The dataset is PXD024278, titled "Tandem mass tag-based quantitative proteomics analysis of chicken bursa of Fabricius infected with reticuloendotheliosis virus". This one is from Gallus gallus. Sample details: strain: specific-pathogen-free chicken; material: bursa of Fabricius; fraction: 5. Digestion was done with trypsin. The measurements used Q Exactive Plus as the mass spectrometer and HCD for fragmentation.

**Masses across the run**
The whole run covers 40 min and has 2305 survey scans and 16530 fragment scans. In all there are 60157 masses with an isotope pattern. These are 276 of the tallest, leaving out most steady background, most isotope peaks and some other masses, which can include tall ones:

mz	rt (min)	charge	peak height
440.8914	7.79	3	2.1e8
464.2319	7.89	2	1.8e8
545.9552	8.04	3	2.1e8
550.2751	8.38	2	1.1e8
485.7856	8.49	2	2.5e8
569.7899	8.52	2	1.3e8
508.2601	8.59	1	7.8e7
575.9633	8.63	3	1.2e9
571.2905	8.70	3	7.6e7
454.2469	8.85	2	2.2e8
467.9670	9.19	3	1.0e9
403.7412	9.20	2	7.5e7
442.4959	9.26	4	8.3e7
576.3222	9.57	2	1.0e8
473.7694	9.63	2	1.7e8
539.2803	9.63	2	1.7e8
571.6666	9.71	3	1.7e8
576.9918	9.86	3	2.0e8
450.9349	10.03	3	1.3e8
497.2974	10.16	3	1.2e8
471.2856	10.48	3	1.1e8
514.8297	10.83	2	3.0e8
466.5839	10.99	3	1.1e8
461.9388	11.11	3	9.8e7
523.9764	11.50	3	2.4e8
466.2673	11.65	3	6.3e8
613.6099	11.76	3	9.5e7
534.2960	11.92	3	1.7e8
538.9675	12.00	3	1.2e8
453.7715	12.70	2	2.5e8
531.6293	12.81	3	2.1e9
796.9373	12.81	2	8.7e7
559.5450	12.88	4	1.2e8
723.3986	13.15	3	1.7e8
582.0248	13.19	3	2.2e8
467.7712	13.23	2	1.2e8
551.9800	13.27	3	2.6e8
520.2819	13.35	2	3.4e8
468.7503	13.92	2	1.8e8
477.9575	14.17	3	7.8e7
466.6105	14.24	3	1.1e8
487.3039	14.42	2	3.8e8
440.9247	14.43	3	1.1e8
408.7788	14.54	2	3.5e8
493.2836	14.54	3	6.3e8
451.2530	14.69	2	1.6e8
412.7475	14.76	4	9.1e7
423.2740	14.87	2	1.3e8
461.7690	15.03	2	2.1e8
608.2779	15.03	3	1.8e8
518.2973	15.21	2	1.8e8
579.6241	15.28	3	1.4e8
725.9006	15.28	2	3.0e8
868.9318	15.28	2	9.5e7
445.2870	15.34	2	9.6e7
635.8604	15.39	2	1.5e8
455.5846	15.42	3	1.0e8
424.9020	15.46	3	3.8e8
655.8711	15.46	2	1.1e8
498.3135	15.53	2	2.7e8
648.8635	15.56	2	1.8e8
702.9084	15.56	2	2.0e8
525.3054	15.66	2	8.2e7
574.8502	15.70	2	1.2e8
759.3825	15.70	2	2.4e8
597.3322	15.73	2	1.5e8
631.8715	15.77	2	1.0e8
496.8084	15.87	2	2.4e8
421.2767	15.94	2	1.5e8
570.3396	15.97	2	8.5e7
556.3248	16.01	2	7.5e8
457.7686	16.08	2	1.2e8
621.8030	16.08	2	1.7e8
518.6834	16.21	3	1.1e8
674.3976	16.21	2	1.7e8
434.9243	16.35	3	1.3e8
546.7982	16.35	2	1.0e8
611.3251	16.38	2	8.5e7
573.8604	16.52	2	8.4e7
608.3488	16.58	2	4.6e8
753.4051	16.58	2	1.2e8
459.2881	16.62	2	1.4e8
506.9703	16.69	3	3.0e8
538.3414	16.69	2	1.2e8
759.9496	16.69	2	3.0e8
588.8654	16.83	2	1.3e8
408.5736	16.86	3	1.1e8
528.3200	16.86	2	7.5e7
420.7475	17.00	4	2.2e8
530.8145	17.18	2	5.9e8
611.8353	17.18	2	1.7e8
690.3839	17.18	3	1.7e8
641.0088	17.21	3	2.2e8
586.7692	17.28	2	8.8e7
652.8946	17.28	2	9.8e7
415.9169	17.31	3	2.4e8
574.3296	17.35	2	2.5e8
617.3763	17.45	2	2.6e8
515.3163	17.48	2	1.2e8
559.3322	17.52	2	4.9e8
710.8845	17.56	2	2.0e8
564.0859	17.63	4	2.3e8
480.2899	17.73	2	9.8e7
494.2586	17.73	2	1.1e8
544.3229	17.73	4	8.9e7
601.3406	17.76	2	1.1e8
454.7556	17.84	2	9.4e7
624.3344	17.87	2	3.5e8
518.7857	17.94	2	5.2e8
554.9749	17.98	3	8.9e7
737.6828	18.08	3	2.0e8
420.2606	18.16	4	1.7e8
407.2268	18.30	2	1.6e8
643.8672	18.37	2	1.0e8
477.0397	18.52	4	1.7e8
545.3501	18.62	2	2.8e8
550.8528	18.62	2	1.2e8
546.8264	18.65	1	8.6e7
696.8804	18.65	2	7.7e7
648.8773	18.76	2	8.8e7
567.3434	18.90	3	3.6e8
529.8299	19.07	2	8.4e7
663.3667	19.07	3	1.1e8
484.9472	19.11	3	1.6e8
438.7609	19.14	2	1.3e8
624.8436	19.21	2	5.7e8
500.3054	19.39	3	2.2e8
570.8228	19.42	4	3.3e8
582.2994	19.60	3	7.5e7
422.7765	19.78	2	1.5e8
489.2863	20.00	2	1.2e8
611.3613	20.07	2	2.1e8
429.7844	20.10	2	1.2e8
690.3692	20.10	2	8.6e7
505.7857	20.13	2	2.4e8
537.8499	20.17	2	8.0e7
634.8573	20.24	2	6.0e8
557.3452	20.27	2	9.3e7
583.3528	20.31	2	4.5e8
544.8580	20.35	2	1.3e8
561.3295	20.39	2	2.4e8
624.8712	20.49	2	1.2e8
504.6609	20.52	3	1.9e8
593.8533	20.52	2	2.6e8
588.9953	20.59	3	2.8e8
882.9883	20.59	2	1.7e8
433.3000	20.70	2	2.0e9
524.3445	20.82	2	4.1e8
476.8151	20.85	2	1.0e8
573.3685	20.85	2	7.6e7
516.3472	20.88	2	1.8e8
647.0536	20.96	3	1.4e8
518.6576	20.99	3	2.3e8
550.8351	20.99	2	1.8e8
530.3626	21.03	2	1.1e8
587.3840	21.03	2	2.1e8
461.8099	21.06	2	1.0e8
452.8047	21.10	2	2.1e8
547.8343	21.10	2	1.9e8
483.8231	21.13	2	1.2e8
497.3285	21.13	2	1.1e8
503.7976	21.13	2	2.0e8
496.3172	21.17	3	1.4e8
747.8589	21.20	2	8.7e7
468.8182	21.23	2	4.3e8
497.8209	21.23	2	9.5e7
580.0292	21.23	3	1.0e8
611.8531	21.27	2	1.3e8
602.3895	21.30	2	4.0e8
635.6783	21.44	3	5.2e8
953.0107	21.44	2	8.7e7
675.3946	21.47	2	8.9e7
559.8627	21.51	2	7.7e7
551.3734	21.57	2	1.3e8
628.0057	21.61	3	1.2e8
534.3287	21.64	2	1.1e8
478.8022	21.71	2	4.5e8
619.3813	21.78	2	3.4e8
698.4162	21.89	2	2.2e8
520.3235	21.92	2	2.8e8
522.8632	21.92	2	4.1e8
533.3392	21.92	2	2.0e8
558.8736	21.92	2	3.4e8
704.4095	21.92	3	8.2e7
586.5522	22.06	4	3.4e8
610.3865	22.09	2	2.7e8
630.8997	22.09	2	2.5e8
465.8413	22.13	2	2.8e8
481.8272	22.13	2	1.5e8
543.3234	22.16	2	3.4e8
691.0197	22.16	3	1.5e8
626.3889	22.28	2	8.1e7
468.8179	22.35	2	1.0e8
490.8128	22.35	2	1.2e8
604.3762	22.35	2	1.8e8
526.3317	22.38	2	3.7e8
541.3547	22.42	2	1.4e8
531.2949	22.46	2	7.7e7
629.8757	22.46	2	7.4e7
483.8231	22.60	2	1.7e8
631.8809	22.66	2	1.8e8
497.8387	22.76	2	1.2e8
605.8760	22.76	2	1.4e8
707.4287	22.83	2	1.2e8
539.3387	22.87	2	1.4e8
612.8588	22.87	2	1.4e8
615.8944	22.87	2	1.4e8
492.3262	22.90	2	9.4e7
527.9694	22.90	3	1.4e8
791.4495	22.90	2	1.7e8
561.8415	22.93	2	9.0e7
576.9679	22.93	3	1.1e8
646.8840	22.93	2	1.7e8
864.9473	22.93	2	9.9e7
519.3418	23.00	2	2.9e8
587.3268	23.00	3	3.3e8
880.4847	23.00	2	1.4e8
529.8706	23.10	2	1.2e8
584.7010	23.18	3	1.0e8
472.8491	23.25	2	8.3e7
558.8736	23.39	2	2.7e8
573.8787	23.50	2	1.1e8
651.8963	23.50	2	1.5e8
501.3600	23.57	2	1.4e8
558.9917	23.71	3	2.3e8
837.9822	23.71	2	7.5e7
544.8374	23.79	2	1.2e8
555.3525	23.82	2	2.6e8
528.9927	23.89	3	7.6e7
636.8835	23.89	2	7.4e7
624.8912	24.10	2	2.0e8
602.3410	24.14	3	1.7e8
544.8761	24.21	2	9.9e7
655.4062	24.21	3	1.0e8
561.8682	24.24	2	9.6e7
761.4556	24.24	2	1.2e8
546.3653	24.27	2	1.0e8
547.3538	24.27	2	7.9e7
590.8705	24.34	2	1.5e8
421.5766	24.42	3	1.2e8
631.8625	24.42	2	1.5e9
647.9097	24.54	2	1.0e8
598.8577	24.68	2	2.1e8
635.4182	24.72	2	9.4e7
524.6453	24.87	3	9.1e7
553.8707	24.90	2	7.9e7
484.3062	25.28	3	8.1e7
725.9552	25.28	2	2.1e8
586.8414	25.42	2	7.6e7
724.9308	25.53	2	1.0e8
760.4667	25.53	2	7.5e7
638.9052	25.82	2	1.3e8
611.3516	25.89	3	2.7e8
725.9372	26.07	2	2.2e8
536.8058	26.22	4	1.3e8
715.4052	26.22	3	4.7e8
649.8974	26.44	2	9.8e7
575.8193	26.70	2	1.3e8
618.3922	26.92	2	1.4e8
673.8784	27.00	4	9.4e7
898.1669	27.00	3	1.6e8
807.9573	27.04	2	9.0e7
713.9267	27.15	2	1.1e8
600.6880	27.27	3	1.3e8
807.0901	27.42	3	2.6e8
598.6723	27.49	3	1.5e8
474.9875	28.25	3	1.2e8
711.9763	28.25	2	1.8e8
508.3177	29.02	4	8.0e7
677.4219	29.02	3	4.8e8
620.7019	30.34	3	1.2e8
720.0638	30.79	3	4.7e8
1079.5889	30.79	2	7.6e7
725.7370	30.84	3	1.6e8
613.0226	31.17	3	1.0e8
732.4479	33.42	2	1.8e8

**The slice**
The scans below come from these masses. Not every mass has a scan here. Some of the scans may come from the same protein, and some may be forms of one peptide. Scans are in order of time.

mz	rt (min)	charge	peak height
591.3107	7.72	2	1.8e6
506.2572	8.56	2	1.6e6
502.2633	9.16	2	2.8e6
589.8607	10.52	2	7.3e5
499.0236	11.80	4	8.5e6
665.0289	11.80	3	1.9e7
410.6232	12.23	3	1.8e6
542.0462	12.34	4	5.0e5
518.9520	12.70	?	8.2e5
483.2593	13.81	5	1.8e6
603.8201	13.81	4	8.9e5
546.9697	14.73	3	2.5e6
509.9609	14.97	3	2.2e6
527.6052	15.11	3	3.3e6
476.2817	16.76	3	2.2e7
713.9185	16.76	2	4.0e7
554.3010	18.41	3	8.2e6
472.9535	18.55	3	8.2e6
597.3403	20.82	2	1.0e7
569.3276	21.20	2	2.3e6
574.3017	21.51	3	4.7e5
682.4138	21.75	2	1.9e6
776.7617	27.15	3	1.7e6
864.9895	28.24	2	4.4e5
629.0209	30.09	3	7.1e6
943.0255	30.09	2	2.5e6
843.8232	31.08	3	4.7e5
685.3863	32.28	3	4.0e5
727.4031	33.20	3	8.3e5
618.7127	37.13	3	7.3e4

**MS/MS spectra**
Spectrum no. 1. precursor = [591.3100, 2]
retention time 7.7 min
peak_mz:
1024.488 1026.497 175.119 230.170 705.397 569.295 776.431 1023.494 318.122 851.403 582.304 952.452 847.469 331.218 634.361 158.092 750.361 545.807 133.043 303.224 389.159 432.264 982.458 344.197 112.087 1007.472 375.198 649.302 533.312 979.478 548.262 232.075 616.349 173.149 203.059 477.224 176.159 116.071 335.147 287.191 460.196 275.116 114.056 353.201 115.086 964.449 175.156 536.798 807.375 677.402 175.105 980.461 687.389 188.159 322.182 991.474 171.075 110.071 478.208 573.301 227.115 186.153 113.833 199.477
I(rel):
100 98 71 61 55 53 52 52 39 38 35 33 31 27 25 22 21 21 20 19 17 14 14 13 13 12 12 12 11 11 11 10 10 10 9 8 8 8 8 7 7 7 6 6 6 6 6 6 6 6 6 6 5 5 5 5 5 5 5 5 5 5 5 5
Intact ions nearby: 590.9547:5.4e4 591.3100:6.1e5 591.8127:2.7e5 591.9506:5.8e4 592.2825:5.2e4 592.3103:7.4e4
Assignments:
175.119,y1+
335.147,y2+
649.302,y5+
750.361,y6+
851.403,y7+
331.218,b1+
432.264,b2+
533.312,b3+
847.469,b6+
158.092,y1-NH3+
318.122,y2-NH3+
303.224,a1+
582.304,precursor-H2O++
112.087,Imm-R-NH3
133.043,Imm-C(cam)
230.170,whole tag
Candidates:
* [TMT6plex]-TTTNSIC[Carbamidomethyl]R [0.65]

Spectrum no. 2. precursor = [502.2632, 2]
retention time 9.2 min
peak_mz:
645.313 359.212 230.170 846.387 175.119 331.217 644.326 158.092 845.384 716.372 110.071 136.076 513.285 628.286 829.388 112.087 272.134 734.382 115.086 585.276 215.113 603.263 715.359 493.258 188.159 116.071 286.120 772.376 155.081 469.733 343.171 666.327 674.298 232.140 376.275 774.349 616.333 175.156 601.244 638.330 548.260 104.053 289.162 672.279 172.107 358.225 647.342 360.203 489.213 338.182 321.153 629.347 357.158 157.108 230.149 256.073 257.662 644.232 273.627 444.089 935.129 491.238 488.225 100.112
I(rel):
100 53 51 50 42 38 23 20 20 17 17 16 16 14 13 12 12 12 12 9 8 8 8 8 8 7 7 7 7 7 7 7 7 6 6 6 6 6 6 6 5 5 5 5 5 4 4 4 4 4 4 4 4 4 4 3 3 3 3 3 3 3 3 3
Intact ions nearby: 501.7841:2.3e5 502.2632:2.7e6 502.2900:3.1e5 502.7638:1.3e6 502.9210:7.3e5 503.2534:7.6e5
Assignments:
175.119,y1+
232.140,y2+
289.162,y3+
360.203,y4+
491.238,y5+
548.260,y6+
645.313,y7+
359.212,b1+
513.285,b3+
644.326,b4+
715.359,b5+
157.108,y1-H2O+
158.092,y1-NH3+
215.113,y2-NH3+
272.134,y3-NH3+
343.171,y4-NH3+
628.286,y7-NH3+
331.217,a1+
616.333,a4+
493.258,precursor-H2O++
155.081,int PG
286.120,int PGM
357.158,int PGMA
104.053,Imm-M
112.087,Imm-R-NH3
230.170,whole tag
Candidates:
* [TMT6plex]-EPGMAGGR [0.99]

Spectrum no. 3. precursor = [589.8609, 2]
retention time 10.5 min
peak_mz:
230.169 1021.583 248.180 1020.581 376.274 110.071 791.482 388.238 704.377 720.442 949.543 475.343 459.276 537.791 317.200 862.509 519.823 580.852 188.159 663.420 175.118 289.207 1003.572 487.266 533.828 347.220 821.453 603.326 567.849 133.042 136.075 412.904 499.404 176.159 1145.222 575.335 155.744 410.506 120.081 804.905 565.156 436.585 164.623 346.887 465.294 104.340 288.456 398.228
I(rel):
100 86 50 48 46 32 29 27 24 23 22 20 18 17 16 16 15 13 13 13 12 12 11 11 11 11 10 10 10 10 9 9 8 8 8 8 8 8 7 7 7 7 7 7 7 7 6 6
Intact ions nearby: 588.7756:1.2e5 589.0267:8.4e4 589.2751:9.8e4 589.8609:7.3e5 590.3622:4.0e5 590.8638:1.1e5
Assignments:
376.274,y1+
475.343,y2+
663.420,y4+
720.442,y5+
791.482,y6+
862.509,y7+
317.200,b1+
388.238,b2+
459.276,b3+
603.326,b5+
704.377,b6+
289.207,a1+
575.335,a5+
580.852,precursor-H2O++
230.169,whole tag
Candidates:
* [TMT6plex]-SAAGSTVK[TMT6plex] [0.99]

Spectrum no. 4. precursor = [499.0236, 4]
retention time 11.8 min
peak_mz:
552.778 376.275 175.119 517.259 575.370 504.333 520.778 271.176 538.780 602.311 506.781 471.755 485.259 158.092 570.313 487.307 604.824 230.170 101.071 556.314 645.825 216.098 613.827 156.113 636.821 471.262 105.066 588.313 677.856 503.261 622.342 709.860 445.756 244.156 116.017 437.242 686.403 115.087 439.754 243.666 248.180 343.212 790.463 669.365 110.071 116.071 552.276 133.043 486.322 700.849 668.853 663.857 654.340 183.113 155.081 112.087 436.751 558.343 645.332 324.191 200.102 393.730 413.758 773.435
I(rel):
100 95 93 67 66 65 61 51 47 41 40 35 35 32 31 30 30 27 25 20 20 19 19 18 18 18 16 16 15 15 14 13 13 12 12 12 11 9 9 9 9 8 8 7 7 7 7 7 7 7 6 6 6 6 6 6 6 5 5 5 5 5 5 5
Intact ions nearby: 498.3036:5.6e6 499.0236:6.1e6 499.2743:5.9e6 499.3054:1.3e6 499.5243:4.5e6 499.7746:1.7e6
Assignments:
376.275,y1+
504.333,y2+
575.370,y3+
790.463,y5+
393.730,b5++
437.242,b6++
517.259,b7++
552.778,b8++
602.311,b9++
645.825,b10++
709.860,b11++
486.322,y2-H2O+
487.307,y2-NH3+
244.156,y2-NH3++
558.343,y3-NH3+
686.403,y4-NH3+
773.435,y5-NH3+
436.751,y6-NH3++
645.332,y10-NH3++
669.365,b4-H2O+
636.821,b10-H2O++
700.849,b11-H2O++
155.081,int PG
200.102,int QA
216.098,int SQ
101.071,Imm-Q
112.087,Imm-R-NH3
133.043,Imm-C(cam)
230.170,whole tag
Candidates:
* [TMT6plex]-M[Oxidation]RPGVSC[Carbamidomethyl]AVSQAQK[TMT6plex] [0.99]

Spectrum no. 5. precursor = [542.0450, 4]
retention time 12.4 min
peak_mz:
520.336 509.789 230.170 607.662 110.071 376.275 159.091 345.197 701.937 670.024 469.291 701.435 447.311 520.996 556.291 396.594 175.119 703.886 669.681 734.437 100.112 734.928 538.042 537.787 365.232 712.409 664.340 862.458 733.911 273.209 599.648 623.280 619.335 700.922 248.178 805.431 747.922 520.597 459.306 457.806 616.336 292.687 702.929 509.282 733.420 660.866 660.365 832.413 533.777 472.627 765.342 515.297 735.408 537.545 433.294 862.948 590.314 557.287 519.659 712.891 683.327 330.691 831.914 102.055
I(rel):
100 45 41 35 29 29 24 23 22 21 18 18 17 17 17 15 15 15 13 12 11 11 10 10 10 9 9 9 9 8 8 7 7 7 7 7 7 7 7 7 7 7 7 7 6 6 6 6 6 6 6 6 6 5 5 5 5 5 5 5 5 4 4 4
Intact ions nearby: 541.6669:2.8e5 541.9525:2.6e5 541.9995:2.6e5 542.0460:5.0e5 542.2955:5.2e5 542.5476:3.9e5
Assignments:
175.119,y1+
469.291,y6++
365.232,y7+++
712.409,y10++
805.431,y11++
862.458,y12++
607.662,y13+++
345.197,b1+
556.291,b3+
599.648,b11+++
660.365,y9-NH3++
703.886,y10-NH3++
537.545,precursor-H2O++++
537.787,precursor-NH3++++
102.055,Imm-E
159.091,Imm-W
230.170,whole tag
538.042,precursor-NH3++++ iso1
660.866,y9-NH3++ iso1
Candidates:
* [TMT6plex]-DPNWSNERPNK[TMT6plex]PPR [0.99]

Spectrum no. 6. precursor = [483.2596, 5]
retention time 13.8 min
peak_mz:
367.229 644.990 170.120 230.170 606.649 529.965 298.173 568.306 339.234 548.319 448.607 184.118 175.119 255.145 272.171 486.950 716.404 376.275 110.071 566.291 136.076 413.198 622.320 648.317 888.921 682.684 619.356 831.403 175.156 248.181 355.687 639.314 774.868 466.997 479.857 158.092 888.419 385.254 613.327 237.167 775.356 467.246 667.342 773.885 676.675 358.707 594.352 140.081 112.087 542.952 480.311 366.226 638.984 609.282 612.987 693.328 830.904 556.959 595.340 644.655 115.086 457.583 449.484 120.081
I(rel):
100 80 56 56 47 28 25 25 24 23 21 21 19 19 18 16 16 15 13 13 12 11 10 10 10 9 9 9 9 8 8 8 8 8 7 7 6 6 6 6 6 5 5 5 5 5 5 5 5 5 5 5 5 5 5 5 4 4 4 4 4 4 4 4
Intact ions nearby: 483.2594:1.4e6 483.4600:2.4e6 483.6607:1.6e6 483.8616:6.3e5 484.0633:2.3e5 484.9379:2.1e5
Assignments:
175.119,y1+
272.171,y2+
385.254,y3+
548.319,y4+
619.356,y5+
716.404,y6+
358.707,y6++
594.352,y8++
448.607,y9+++
486.950,y10+++
529.965,y11+++
568.306,y12+++
606.649,y13+++
644.990,y14+++
682.684,y15+++
367.229,b1+
184.118,b1++
480.311,b2+
595.340,b3+
298.173,b3++
355.687,b4++
413.198,b5++
566.291,b10+++
622.320,b12+++
676.675,b13+++
158.092,y1-NH3+
255.145,y2-NH3+
339.234,a1+
479.857,precursor-NH3^5
110.071,Imm-H
112.087,Imm-R-NH3
136.076,Imm-Y
230.170,whole tag
Candidates:
* [TMT6plex]-HLDDDEDRK[TMT6plex]NPAYIPR [0.99]

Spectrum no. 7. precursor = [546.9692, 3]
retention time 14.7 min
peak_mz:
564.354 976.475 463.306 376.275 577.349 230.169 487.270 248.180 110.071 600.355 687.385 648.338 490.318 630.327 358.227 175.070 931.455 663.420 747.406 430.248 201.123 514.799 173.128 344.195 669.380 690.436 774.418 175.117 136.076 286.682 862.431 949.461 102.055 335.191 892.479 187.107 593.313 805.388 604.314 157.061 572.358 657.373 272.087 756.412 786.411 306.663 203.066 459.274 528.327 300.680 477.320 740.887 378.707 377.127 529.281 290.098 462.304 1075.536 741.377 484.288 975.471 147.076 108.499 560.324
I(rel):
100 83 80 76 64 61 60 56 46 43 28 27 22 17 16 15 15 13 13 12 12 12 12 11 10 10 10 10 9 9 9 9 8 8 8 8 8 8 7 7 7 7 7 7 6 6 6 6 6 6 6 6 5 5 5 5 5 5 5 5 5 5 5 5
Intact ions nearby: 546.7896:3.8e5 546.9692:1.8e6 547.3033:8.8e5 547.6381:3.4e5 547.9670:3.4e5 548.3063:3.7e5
Assignments:
376.275,y1+
463.306,y2+
564.354,y3+
663.420,y4+
358.227,b1+
487.270,b2+
600.355,b3+
687.385,b4+
774.418,b5+
976.475,b7+
1075.536,b8+
669.380,b4-H2O+
756.412,b5-H2O+
459.274,a2+
572.358,a3+
147.076,int SS-CO
157.061,int SS-H2O
173.128,int IS-CO
175.070,int SS
201.123,int IS
203.066,int SD
272.087,int SSD-H2O
290.098,int SSD
377.127,int SSSD
102.055,Imm-E
230.169,whole tag
Candidates:
* [TMT6plex]-QEISSSDVTSK[TMT6plex] [0.99]

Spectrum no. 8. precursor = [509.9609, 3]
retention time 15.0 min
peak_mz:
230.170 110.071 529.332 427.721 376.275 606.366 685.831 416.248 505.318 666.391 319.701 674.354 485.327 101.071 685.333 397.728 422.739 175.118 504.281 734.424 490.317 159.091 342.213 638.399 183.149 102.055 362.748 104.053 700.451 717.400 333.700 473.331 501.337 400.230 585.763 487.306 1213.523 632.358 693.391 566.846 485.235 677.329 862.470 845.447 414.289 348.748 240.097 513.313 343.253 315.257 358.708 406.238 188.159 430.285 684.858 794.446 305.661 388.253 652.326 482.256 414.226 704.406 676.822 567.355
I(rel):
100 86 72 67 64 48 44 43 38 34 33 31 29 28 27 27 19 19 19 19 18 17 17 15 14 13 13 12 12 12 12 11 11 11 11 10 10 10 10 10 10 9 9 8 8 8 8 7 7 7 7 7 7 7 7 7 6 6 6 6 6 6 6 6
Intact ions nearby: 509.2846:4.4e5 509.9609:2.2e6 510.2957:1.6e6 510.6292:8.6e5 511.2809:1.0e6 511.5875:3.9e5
Assignments:
376.275,y1+
505.318,y2+
606.366,y3+
734.424,y4+
416.248,b1+
529.332,b2+
666.391,b3+
333.700,b3++
794.446,b4+
397.728,b4++
487.306,y2-H2O+
717.400,y4-NH3+
358.708,y4-H2O++
845.447,y5-NH3+
422.739,y5-H2O++
388.253,a1+
501.337,a2+
638.399,a3+
504.281,precursor-NH3+++
101.071,Imm-Q
102.055,Imm-E
110.071,Imm-H
159.091,Imm-W
230.170,whole tag
Candidates:
* [TMT6plex]-WLHQQTEK[TMT6plex] [0.99]

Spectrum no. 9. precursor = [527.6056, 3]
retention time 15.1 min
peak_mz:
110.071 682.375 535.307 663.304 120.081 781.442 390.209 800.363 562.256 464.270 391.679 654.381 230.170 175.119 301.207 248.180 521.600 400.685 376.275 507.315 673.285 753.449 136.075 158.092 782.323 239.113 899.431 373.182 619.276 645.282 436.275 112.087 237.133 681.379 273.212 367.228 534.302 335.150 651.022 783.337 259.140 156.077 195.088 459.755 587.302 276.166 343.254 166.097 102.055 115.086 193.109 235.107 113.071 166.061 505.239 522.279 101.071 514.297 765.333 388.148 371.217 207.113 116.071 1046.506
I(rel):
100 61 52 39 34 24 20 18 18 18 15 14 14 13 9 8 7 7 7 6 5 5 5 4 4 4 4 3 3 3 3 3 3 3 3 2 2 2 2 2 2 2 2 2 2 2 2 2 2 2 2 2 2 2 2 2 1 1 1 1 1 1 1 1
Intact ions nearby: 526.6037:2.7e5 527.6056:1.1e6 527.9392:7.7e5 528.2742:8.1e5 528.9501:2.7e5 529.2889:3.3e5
Assignments:
175.119,y1+
276.166,y2+
390.209,y3+
505.239,y4+
562.256,y5+
663.304,y6+
800.363,y7+
400.685,y7++
899.431,y8+
1046.506,y9+
301.207,b1+
464.270,b2+
535.307,b3+
682.375,b4+
781.442,b5+
459.755,b6++
158.092,y1-NH3+
259.140,y2-NH3+
373.182,y3-NH3+
783.337,y7-NH3+
391.679,y7-H2O++
587.302,b9-H2O++
273.212,a1+
436.275,a2+
507.315,a3+
654.381,a4+
753.449,a5+
521.600,precursor-H2O+++
207.113,int YA-CO
235.107,int YA
237.133,int VH
239.113,int HT
388.148,int TGDN
110.071,Imm-H
112.087,Imm-R-NH3
120.081,Imm-F
136.075,Imm-Y
230.170,whole tag
Candidates:
* [TMT6plex]-AYAFVHTGDNTR [0.99]

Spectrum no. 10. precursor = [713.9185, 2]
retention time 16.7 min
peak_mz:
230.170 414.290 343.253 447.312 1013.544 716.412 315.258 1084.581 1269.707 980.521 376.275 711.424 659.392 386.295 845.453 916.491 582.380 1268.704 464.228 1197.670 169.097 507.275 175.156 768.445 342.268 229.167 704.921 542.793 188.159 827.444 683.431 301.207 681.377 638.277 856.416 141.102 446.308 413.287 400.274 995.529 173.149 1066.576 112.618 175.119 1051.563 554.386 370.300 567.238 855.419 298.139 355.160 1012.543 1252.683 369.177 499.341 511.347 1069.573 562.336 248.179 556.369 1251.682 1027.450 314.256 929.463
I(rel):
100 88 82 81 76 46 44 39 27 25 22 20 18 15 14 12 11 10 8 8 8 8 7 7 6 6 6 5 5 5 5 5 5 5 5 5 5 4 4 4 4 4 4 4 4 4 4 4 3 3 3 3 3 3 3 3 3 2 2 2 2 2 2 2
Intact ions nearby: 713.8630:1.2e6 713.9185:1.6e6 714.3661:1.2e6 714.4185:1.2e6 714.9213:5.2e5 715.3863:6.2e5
Assignments:
376.275,y1+
447.312,y2+
562.336,y3+
659.392,y4+
716.412,y5+
845.453,y6+
916.491,y7+
1013.544,y8+
507.275,y8++
1084.581,y9+
542.793,y9++
343.253,b1+
414.290,b2+
511.347,b3+
582.380,b4+
711.424,b5+
768.445,b6+
980.521,b8+
1051.563,b9+
827.444,y6-H2O+
995.529,y8-H2O+
1066.576,y9-H2O+
315.258,a1+
386.295,a2+
554.386,a4+
683.431,a5+
141.102,int AP-CO
169.097,int AP
298.139,int PAE
355.160,int PAEG
369.177,int APAE
567.238,int PAEGPD
230.170,whole tag
Candidates:
* [TMT6plex]-IAPAEGPDAK[TMT6plex] [0.99]

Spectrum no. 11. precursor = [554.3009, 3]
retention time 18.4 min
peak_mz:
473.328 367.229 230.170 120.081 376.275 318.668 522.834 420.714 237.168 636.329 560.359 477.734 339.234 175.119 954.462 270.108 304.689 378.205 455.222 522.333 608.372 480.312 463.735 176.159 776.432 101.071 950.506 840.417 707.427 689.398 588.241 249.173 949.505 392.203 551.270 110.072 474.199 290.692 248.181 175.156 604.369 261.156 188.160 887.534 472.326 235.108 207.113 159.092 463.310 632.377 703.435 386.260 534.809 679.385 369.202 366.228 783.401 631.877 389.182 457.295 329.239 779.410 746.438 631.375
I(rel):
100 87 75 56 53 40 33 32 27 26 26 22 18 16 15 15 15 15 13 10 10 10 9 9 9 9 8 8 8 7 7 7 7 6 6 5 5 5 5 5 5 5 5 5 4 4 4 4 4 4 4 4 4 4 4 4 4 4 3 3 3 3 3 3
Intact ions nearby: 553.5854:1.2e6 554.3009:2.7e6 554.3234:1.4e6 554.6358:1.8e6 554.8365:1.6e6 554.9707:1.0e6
Assignments:
376.275,y1+
473.328,y2+
237.168,y2++
560.359,y3+
707.427,y4+
367.229,b1+
261.156,b3++
636.329,b4+
318.668,b4++
783.401,b5+
392.203,b5++
840.417,b6+
420.714,b6++
954.462,b7+
477.734,b7++
551.270,b8++
339.234,a1+
207.113,int FS-CO
235.108,int FS
270.108,int PGD
474.199,int PGDFG
588.241,int PGDFGN
110.072,Imm-H
120.081,Imm-F
230.170,whole tag
Candidates:
* [TMT6plex]-HPGDFGNFSPK[TMT6plex] [0.99]

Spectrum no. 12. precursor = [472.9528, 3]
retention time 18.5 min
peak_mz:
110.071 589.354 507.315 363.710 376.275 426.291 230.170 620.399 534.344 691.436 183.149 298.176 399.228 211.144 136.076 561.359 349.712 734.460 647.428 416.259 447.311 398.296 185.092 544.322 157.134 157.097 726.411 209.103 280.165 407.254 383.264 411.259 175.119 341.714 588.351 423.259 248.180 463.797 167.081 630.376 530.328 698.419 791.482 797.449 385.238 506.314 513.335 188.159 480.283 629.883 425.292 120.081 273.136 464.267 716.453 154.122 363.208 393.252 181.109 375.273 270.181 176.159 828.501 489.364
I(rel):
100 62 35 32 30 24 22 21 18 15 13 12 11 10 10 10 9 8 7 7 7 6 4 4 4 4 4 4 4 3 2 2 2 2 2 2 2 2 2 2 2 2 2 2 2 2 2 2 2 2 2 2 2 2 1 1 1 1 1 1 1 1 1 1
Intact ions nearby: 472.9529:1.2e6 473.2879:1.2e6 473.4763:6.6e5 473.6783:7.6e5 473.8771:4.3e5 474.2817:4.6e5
Assignments: nothing assigned
Candidates: no confident match

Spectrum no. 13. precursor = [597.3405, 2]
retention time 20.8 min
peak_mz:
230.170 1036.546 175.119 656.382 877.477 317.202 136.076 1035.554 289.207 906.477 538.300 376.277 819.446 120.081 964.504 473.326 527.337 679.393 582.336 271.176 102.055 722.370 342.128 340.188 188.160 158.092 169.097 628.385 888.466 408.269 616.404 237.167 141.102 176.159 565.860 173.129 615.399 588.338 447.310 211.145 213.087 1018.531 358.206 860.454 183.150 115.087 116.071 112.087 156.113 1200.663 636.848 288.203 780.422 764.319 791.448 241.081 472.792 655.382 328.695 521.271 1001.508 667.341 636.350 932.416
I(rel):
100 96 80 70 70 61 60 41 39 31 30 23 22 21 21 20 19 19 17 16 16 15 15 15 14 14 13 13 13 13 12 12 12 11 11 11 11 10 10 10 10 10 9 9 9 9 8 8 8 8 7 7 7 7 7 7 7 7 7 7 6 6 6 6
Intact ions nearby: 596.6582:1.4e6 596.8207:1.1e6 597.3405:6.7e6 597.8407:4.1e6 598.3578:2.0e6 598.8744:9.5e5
Assignments:
175.119,y1+
288.203,y2+
538.300,y4+
667.341,y5+
780.422,y6+
877.477,y7+
317.202,b1+
527.337,b3+
656.382,b4+
819.446,b5+
906.477,b6+
158.092,y1-NH3+
271.176,y2-NH3+
358.206,y3-NH3+
521.271,y4-NH3+
860.454,y7-NH3+
888.466,b6-H2O+
289.207,a1+
628.385,a4+
791.448,a5+
588.338,precursor-H2O++
183.150,int PL-CO
211.145,int PL
340.188,int PLE
102.055,Imm-E
112.087,Imm-R-NH3
136.076,Imm-Y
230.170,whole tag
Candidates:
* [TMT6plex]-SPLEYSLR [0.99]

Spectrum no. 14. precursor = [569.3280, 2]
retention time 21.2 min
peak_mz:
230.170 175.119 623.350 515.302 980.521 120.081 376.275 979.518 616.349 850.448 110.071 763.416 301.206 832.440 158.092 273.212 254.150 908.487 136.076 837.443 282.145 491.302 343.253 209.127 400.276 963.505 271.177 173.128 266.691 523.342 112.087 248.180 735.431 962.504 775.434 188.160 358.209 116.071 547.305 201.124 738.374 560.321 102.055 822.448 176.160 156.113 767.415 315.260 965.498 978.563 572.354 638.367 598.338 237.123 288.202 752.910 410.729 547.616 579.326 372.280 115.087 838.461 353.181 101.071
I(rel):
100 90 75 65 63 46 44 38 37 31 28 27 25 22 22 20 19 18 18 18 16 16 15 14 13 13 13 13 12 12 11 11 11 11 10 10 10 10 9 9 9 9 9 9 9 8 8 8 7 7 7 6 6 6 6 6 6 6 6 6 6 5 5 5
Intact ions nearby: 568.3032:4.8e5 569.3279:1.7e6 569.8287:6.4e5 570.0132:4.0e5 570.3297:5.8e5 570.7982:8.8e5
Assignments:
175.119,y1+
288.202,y2+
623.350,y5+
738.374,y6+
837.443,y7+
301.206,b1+
400.276,b2+
515.302,b3+
616.349,b4+
763.416,b5+
850.448,b6+
158.092,y1-NH3+
271.177,y2-NH3+
358.209,y3-NH3+
598.338,b4-H2O+
832.440,b6-H2O+
273.212,a1+
372.280,a2+
822.448,a6+
560.321,precursor-H2O++
173.128,int SL-CO
201.124,int SL
112.087,Imm-R-NH3
120.081,Imm-F
230.170,whole tag
Candidates:
* [TMT6plex]-AVDTFSLR [0.99]

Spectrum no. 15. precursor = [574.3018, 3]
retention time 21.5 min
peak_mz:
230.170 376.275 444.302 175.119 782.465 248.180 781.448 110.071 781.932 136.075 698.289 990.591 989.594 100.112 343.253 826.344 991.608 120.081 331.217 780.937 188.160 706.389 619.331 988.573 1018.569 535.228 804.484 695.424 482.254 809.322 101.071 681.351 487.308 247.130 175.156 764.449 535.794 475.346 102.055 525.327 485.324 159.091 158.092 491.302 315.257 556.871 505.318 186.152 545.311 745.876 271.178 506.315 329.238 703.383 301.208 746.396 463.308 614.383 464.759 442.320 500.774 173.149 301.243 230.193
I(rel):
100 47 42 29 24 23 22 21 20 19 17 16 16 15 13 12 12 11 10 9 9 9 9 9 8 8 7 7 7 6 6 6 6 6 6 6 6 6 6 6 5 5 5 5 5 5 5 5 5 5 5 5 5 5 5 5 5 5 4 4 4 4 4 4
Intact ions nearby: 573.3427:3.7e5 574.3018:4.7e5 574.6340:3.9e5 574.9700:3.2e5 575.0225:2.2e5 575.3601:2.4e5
Assignments: nothing assigned
Candidates: not identified

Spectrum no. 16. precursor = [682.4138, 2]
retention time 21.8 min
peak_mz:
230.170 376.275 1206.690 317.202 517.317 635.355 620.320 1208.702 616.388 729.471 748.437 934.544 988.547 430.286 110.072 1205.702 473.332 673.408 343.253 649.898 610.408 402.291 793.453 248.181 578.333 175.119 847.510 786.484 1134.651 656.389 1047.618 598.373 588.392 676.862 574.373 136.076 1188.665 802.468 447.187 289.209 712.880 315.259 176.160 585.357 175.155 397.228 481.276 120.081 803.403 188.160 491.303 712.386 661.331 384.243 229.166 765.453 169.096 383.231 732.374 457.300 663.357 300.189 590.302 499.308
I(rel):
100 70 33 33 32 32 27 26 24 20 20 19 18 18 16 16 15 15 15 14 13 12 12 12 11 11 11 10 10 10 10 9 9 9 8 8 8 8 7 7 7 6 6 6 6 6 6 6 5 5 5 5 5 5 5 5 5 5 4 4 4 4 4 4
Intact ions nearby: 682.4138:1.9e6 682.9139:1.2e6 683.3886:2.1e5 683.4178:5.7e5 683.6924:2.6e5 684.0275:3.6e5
Assignments:
376.275,y1+
491.303,y2+
578.333,y3+
635.355,y4+
748.437,y5+
847.510,y6+
934.544,y7+
1047.618,y8+
317.202,b1+
430.286,b2+
517.317,b3+
616.388,b4+
729.471,b5+
786.484,b6+
988.547,b8+
499.308,b3-H2O+
598.373,b4-H2O+
289.209,a1+
402.291,a2+
588.392,a4+
673.408,precursor-H2O++
300.189,int ISV
230.170,whole tag
Candidates:
* [TMT6plex]-SISVLGSDK[TMT6plex] [0.99]

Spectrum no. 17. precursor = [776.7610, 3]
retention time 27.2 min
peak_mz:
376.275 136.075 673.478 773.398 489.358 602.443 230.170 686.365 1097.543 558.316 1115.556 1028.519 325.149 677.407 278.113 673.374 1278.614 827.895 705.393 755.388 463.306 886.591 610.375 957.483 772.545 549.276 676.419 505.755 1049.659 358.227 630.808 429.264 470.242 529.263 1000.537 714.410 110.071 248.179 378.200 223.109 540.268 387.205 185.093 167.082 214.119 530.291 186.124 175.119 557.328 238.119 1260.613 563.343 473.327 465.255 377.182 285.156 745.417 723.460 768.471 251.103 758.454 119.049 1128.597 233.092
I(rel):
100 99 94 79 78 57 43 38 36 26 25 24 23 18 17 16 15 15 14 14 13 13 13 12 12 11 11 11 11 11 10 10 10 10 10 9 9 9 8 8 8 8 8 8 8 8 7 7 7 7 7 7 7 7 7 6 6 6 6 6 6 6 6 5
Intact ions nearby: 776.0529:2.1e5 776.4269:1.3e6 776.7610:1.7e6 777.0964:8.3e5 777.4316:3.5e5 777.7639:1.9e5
Assignments:
376.275,y1+
489.358,y2+
602.443,y3+
673.478,y4+
772.545,y5+
886.591,y6+
1049.659,y7+
358.227,b1+
429.264,b2+
686.365,b4+
773.398,b5+
957.483,b7+
1028.519,b8+
1115.556,b9+
1278.614,b10+
755.388,b5-H2O+
1097.543,b9-H2O+
1260.613,b10-H2O+
167.082,int SP-H2O
185.093,int SP
186.124,int NV-CO
214.119,int NV
223.109,int SY-CO
233.092,int SY-H2O
251.103,int SY
278.113,int YN
285.156,int NVA
377.182,int YNV
136.075,Imm-Y
230.170,whole tag
Candidates:
* [TMT6plex]-QAEQSPSASYYNVALLK[TMT6plex] with an M+1 precursor [0.99]

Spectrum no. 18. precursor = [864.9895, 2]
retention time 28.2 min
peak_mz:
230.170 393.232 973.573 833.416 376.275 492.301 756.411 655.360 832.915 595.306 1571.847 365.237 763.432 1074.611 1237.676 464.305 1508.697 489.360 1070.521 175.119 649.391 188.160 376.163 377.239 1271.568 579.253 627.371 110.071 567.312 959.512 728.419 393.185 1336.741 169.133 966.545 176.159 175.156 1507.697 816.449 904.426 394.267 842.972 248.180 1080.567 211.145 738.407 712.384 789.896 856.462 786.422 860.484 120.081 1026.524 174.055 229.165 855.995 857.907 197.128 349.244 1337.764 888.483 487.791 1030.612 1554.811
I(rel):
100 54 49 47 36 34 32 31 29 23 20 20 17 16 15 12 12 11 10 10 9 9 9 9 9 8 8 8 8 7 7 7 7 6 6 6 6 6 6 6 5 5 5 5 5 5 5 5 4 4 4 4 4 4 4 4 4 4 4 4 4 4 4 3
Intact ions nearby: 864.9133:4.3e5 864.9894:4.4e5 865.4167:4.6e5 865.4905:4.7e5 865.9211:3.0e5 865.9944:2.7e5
Assignments:
376.275,y1+
489.360,y2+
649.391,y3+
763.432,y4+
973.573,y6+
1074.611,y7+
1237.676,y8+
1336.741,y9+
393.232,b1+
492.301,b2+
655.360,b3+
756.411,b4+
966.545,b6+
738.407,b4-H2O+
365.237,a1+
464.305,a2+
627.371,a3+
728.419,a4+
855.995,precursor-H2O++
856.462,precursor-NH3++
211.145,int PL
230.170,whole tag
Candidates:
* [TMT6plex]-YVYTPLNC[Carbamidomethyl]LK[TMT6plex] [0.99]

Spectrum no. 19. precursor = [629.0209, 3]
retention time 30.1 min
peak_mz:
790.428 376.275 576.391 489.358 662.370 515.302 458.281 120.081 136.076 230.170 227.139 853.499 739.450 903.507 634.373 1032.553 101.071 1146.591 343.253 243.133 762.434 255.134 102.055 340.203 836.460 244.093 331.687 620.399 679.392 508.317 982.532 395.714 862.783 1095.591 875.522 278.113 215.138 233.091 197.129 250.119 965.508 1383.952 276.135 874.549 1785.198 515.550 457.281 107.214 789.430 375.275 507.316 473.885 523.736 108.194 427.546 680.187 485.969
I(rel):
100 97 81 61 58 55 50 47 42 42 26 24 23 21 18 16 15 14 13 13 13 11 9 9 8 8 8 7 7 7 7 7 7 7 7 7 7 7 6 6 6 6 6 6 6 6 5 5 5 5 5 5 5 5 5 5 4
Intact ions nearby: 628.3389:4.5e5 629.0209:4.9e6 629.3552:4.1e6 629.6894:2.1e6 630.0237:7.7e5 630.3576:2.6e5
Assignments:
376.275,y1+
489.358,y2+
576.391,y3+
739.450,y4+
853.499,y5+
982.532,y6+
343.253,b1+
458.281,b2+
515.302,b3+
662.370,b4+
790.428,b5+
903.507,b6+
1032.553,b7+
1146.591,b8+
836.460,y5-NH3+
965.508,y6-NH3+
634.373,a4+
762.434,a5+
875.522,a6+
215.138,int LE-CO
243.133,int LE
244.093,int EN
250.119,int NY-CO
276.135,int FQ
278.113,int NY
101.071,Imm-Q
102.055,Imm-E
120.081,Imm-F
136.076,Imm-Y
230.170,whole tag
Candidates:
* [TMT6plex]-LN[Deamidated]GFQLENYSLK[TMT6plex] [0.99]

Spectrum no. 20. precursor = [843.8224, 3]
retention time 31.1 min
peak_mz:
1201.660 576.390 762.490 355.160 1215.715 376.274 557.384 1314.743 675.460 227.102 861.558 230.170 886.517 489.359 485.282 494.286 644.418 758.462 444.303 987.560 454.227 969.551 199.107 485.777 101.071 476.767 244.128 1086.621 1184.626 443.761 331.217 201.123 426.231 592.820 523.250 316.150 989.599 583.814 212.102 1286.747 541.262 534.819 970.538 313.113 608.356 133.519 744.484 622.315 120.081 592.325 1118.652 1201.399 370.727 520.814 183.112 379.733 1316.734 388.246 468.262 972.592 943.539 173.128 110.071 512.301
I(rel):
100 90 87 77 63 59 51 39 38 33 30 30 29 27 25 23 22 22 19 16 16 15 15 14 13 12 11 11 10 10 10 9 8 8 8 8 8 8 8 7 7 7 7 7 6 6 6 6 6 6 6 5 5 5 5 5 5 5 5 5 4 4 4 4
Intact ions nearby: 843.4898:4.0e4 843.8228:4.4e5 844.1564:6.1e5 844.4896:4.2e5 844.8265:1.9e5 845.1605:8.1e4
Assignments:
376.274,y1+
489.359,y2+
576.390,y3+
675.460,y4+
762.490,y5+
861.558,y6+
1118.652,y8+
1215.715,y9+
608.356,y9++
331.217,b1+
444.303,b2+
557.384,b3+
644.418,b4+
758.462,b5+
886.517,b6+
987.560,b7+
1086.621,b8+
1201.660,b9+
1314.743,b10+
744.484,y5-H2O+
972.592,y7-NH3+
969.551,b7-H2O+
970.538,b7-NH3+
1184.626,b9-NH3+
1286.747,a10+
173.128,int LS-CO
183.112,int LS-H2O
199.107,int PE-CO
201.123,int LS
227.102,int PE
316.150,int TVD
355.160,int PEQ
454.227,int PEQV
541.262,int PEQVS
101.071,Imm-Q
230.170,whole tag
Candidates:
* [TMT6plex]-TILSNQTVDIPEQVSVSLK[TMT6plex] [0.99]

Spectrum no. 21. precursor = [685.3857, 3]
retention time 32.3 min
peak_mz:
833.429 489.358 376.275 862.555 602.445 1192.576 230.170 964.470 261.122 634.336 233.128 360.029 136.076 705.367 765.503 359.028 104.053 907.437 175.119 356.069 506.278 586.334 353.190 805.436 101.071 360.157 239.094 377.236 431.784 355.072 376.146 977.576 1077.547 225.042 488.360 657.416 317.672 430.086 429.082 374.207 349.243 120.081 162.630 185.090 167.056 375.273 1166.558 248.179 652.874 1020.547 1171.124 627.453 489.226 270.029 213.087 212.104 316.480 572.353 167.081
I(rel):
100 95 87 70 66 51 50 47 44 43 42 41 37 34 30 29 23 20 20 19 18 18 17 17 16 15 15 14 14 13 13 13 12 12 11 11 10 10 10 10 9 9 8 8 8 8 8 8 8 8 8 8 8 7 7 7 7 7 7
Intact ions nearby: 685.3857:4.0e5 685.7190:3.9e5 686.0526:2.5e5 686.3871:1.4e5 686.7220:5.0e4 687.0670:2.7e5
Assignments:
376.275,y1+
489.358,y2+
602.445,y3+
765.503,y4+
862.555,y5+
431.784,y5++
977.576,y6+
377.236,b1+
506.278,b2+
634.336,b3+
705.367,b4+
833.429,b5+
964.470,b6+
1077.547,b7+
1192.576,b8+
349.243,a1+
805.436,a5+
185.090,int DP-CO
213.087,int DP
233.128,int PY-CO
261.122,int PY
360.157,int MLD
374.207,int PYL
376.146,int DPY
101.071,Imm-Q
104.053,Imm-M
120.081,Imm-F
136.076,Imm-Y
230.170,whole tag
Candidates:
* [TMT6plex]-FEQAQMLDPYLIK[TMT6plex] [0.99]

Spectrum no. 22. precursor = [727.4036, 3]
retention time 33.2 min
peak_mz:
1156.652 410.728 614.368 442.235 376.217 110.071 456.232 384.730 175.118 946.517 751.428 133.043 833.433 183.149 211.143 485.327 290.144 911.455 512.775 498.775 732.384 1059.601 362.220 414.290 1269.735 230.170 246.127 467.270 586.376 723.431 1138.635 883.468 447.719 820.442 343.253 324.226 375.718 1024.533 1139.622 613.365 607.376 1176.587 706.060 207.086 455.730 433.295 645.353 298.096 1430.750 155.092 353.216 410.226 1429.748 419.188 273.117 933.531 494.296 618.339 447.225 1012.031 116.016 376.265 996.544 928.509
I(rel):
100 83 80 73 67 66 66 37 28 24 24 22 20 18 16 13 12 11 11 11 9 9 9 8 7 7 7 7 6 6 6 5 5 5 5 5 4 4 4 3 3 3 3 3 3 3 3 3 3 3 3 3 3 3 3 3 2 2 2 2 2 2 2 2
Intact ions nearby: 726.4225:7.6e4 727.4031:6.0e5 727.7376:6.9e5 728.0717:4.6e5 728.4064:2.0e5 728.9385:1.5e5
Assignments:
175.118,y1+
290.144,y2+
419.188,y3+
645.353,y5+
732.384,y6+
833.433,y7+
946.517,y8+
1059.601,y9+
1156.652,y10+
1269.735,y11+
343.253,b1+
414.290,b2+
485.327,b3+
614.368,b4+
751.428,b5+
376.217,b5++
911.455,b6+
456.232,b6++
1024.533,b7+
512.775,b7++
273.117,y2-NH3+
928.509,y8-H2O+
1138.635,y10-H2O+
1139.622,y10-NH3+
447.225,b6-H2O++
586.376,a4+
723.431,a5+
883.468,a6+
996.544,a7+
183.149,int IP-CO
211.143,int IP
298.096,int HC[Carbamidomethyl]
324.226,int IPL
110.071,Imm-H
133.043,Imm-C(cam)
230.170,whole tag
Candidates:
* [TMT6plex]-IAAEHC[Carbamidomethyl]IPLLTSLLEDR [0.99]

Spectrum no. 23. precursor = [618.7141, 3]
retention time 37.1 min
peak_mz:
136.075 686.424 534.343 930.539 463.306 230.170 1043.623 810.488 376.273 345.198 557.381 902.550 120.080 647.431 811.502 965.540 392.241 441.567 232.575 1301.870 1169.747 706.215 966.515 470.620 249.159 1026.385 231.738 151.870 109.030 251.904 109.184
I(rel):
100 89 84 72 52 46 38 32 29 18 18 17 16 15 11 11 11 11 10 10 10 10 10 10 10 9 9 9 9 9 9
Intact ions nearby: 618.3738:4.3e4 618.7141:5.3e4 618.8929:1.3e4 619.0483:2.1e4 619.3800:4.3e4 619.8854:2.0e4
Assignments:
376.273,y1+
463.306,y2+
534.343,y3+
647.431,y4+
810.488,y5+
557.381,b3+
686.424,b4+
930.539,b6+
1043.623,b7+
902.550,a6+
120.080,Imm-F
136.075,Imm-Y
230.170,whole tag
Candidates:
* [TMT6plex]-TLIEPFIYLASK[TMT6plex] with an M+1 precursor [0.99]

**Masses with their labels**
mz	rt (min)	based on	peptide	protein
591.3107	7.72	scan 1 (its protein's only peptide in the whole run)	[TMT6plex]-TTTNSIC[Carbamidomethyl]R (uncertain)	BTB domain-containing protein (A0A8V1AEP5), if the peptide is right (rests on one peptide)
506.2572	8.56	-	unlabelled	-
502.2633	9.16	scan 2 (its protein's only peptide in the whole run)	[TMT6plex]-EPGMAGGR	IRF2BP2 (rests on one peptide)
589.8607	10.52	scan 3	[TMT6plex]-SAAGSTVK[TMT6plex]	MAP4
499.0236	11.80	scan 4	[TMT6plex]-M[Oxidation]RPGVSC[Carbamidomethyl]AVSQAQK[TMT6plex]	RPL9
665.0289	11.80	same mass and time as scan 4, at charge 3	[TMT6plex]-M[Oxidation]RPGVSC[Carbamidomethyl]AVSQAQK[TMT6plex]	RPL9
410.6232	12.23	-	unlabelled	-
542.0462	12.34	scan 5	[TMT6plex]-DPNWSNERPNK[TMT6plex]PPR	CASC3
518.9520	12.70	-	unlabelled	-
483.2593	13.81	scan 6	[TMT6plex]-HLDDDEDRK[TMT6plex]NPAYIPR	CASC3
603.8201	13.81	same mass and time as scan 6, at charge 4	[TMT6plex]-HLDDDEDRK[TMT6plex]NPAYIPR	CASC3
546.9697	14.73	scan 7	[TMT6plex]-QEISSSDVTSK[TMT6plex]	ERCC4
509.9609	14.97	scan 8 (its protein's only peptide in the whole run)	[TMT6plex]-WLHQQTEK[TMT6plex]	UGGT1 (rests on one peptide)
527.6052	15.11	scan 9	[TMT6plex]-AYAFVHTGDNTR	ANAPC7
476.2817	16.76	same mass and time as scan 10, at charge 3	[TMT6plex]-IAPAEGPDAK[TMT6plex]	IGF2BP3
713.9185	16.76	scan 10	[TMT6plex]-IAPAEGPDAK[TMT6plex]	IGF2BP3
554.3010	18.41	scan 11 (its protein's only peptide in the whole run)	[TMT6plex]-HPGDFGNFSPK[TMT6plex]	SOD3 (rests on one peptide)
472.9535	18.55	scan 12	unlabelled	-
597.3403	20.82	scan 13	[TMT6plex]-SPLEYSLR	Limbic system-associated membrane protein (Q98919)
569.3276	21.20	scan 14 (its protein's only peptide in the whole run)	[TMT6plex]-AVDTFSLR	PTGFRN (rests on one peptide)
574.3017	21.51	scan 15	unlabelled	-
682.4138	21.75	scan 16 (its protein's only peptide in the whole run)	[TMT6plex]-SISVLGSDK[TMT6plex]	ACOX2 (rests on one peptide)
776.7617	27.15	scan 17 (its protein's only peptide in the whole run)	[TMT6plex]-QAEQSPSASYYNVALLK[TMT6plex] with an M+1 precursor	FCH and mu domain containing endocytic adaptor 1 (A0A8V1AH28) (rests on one peptide)
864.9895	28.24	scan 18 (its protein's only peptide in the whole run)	[TMT6plex]-YVYTPLNC[Carbamidomethyl]LK[TMT6plex]	POT1 (rests on one peptide)
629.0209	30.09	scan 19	[TMT6plex]-LN[Deamidated]GFQLENYSLK[TMT6plex]	IGF2BP3
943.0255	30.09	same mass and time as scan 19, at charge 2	[TMT6plex]-LN[Deamidated]GFQLENYSLK[TMT6plex]	IGF2BP3
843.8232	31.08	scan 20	[TMT6plex]-TILSNQTVDIPEQVSVSLK[TMT6plex]	RPL9
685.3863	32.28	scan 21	[TMT6plex]-FEQAQMLDPYLIK[TMT6plex]	ANAPC7
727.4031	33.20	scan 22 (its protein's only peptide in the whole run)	[TMT6plex]-IAAEHC[Carbamidomethyl]IPLLTSLLEDR	XPO4 (rests on one peptide)
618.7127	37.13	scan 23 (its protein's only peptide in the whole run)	[TMT6plex]-TLIEPFIYLASK[TMT6plex] with an M+1 precursor	NKIRAS2 (rests on one peptide)

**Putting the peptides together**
- Scans 4 and 20: 2 peptides of Large ribosomal subunit protein uL6 (RPL9, A0A1D5NVI1). These scans cover residues 3-21 and 128-141 of its 192 residues.
- Scans 5 and 6: 2 peptides of Protein CASC3 (CASC3, A0A8V0ZST0). These scans cover residues 131-146 and 231-244 of its 655 residues.
- Scans 9 and 21: 2 peptides of Anaphase promoting complex subunit 7 (ANAPC7, A0A8V1A932). These scans cover residues 208-219 and 260-272 of its 563 residues.
- Scans 10 and 19: 2 peptides of Insulin-like growth factor 2 mRNA-binding protein 3 (IGF2BP3, Q5ZLP8). These scans cover residues 139-150 and 445-454 of its 584 residues.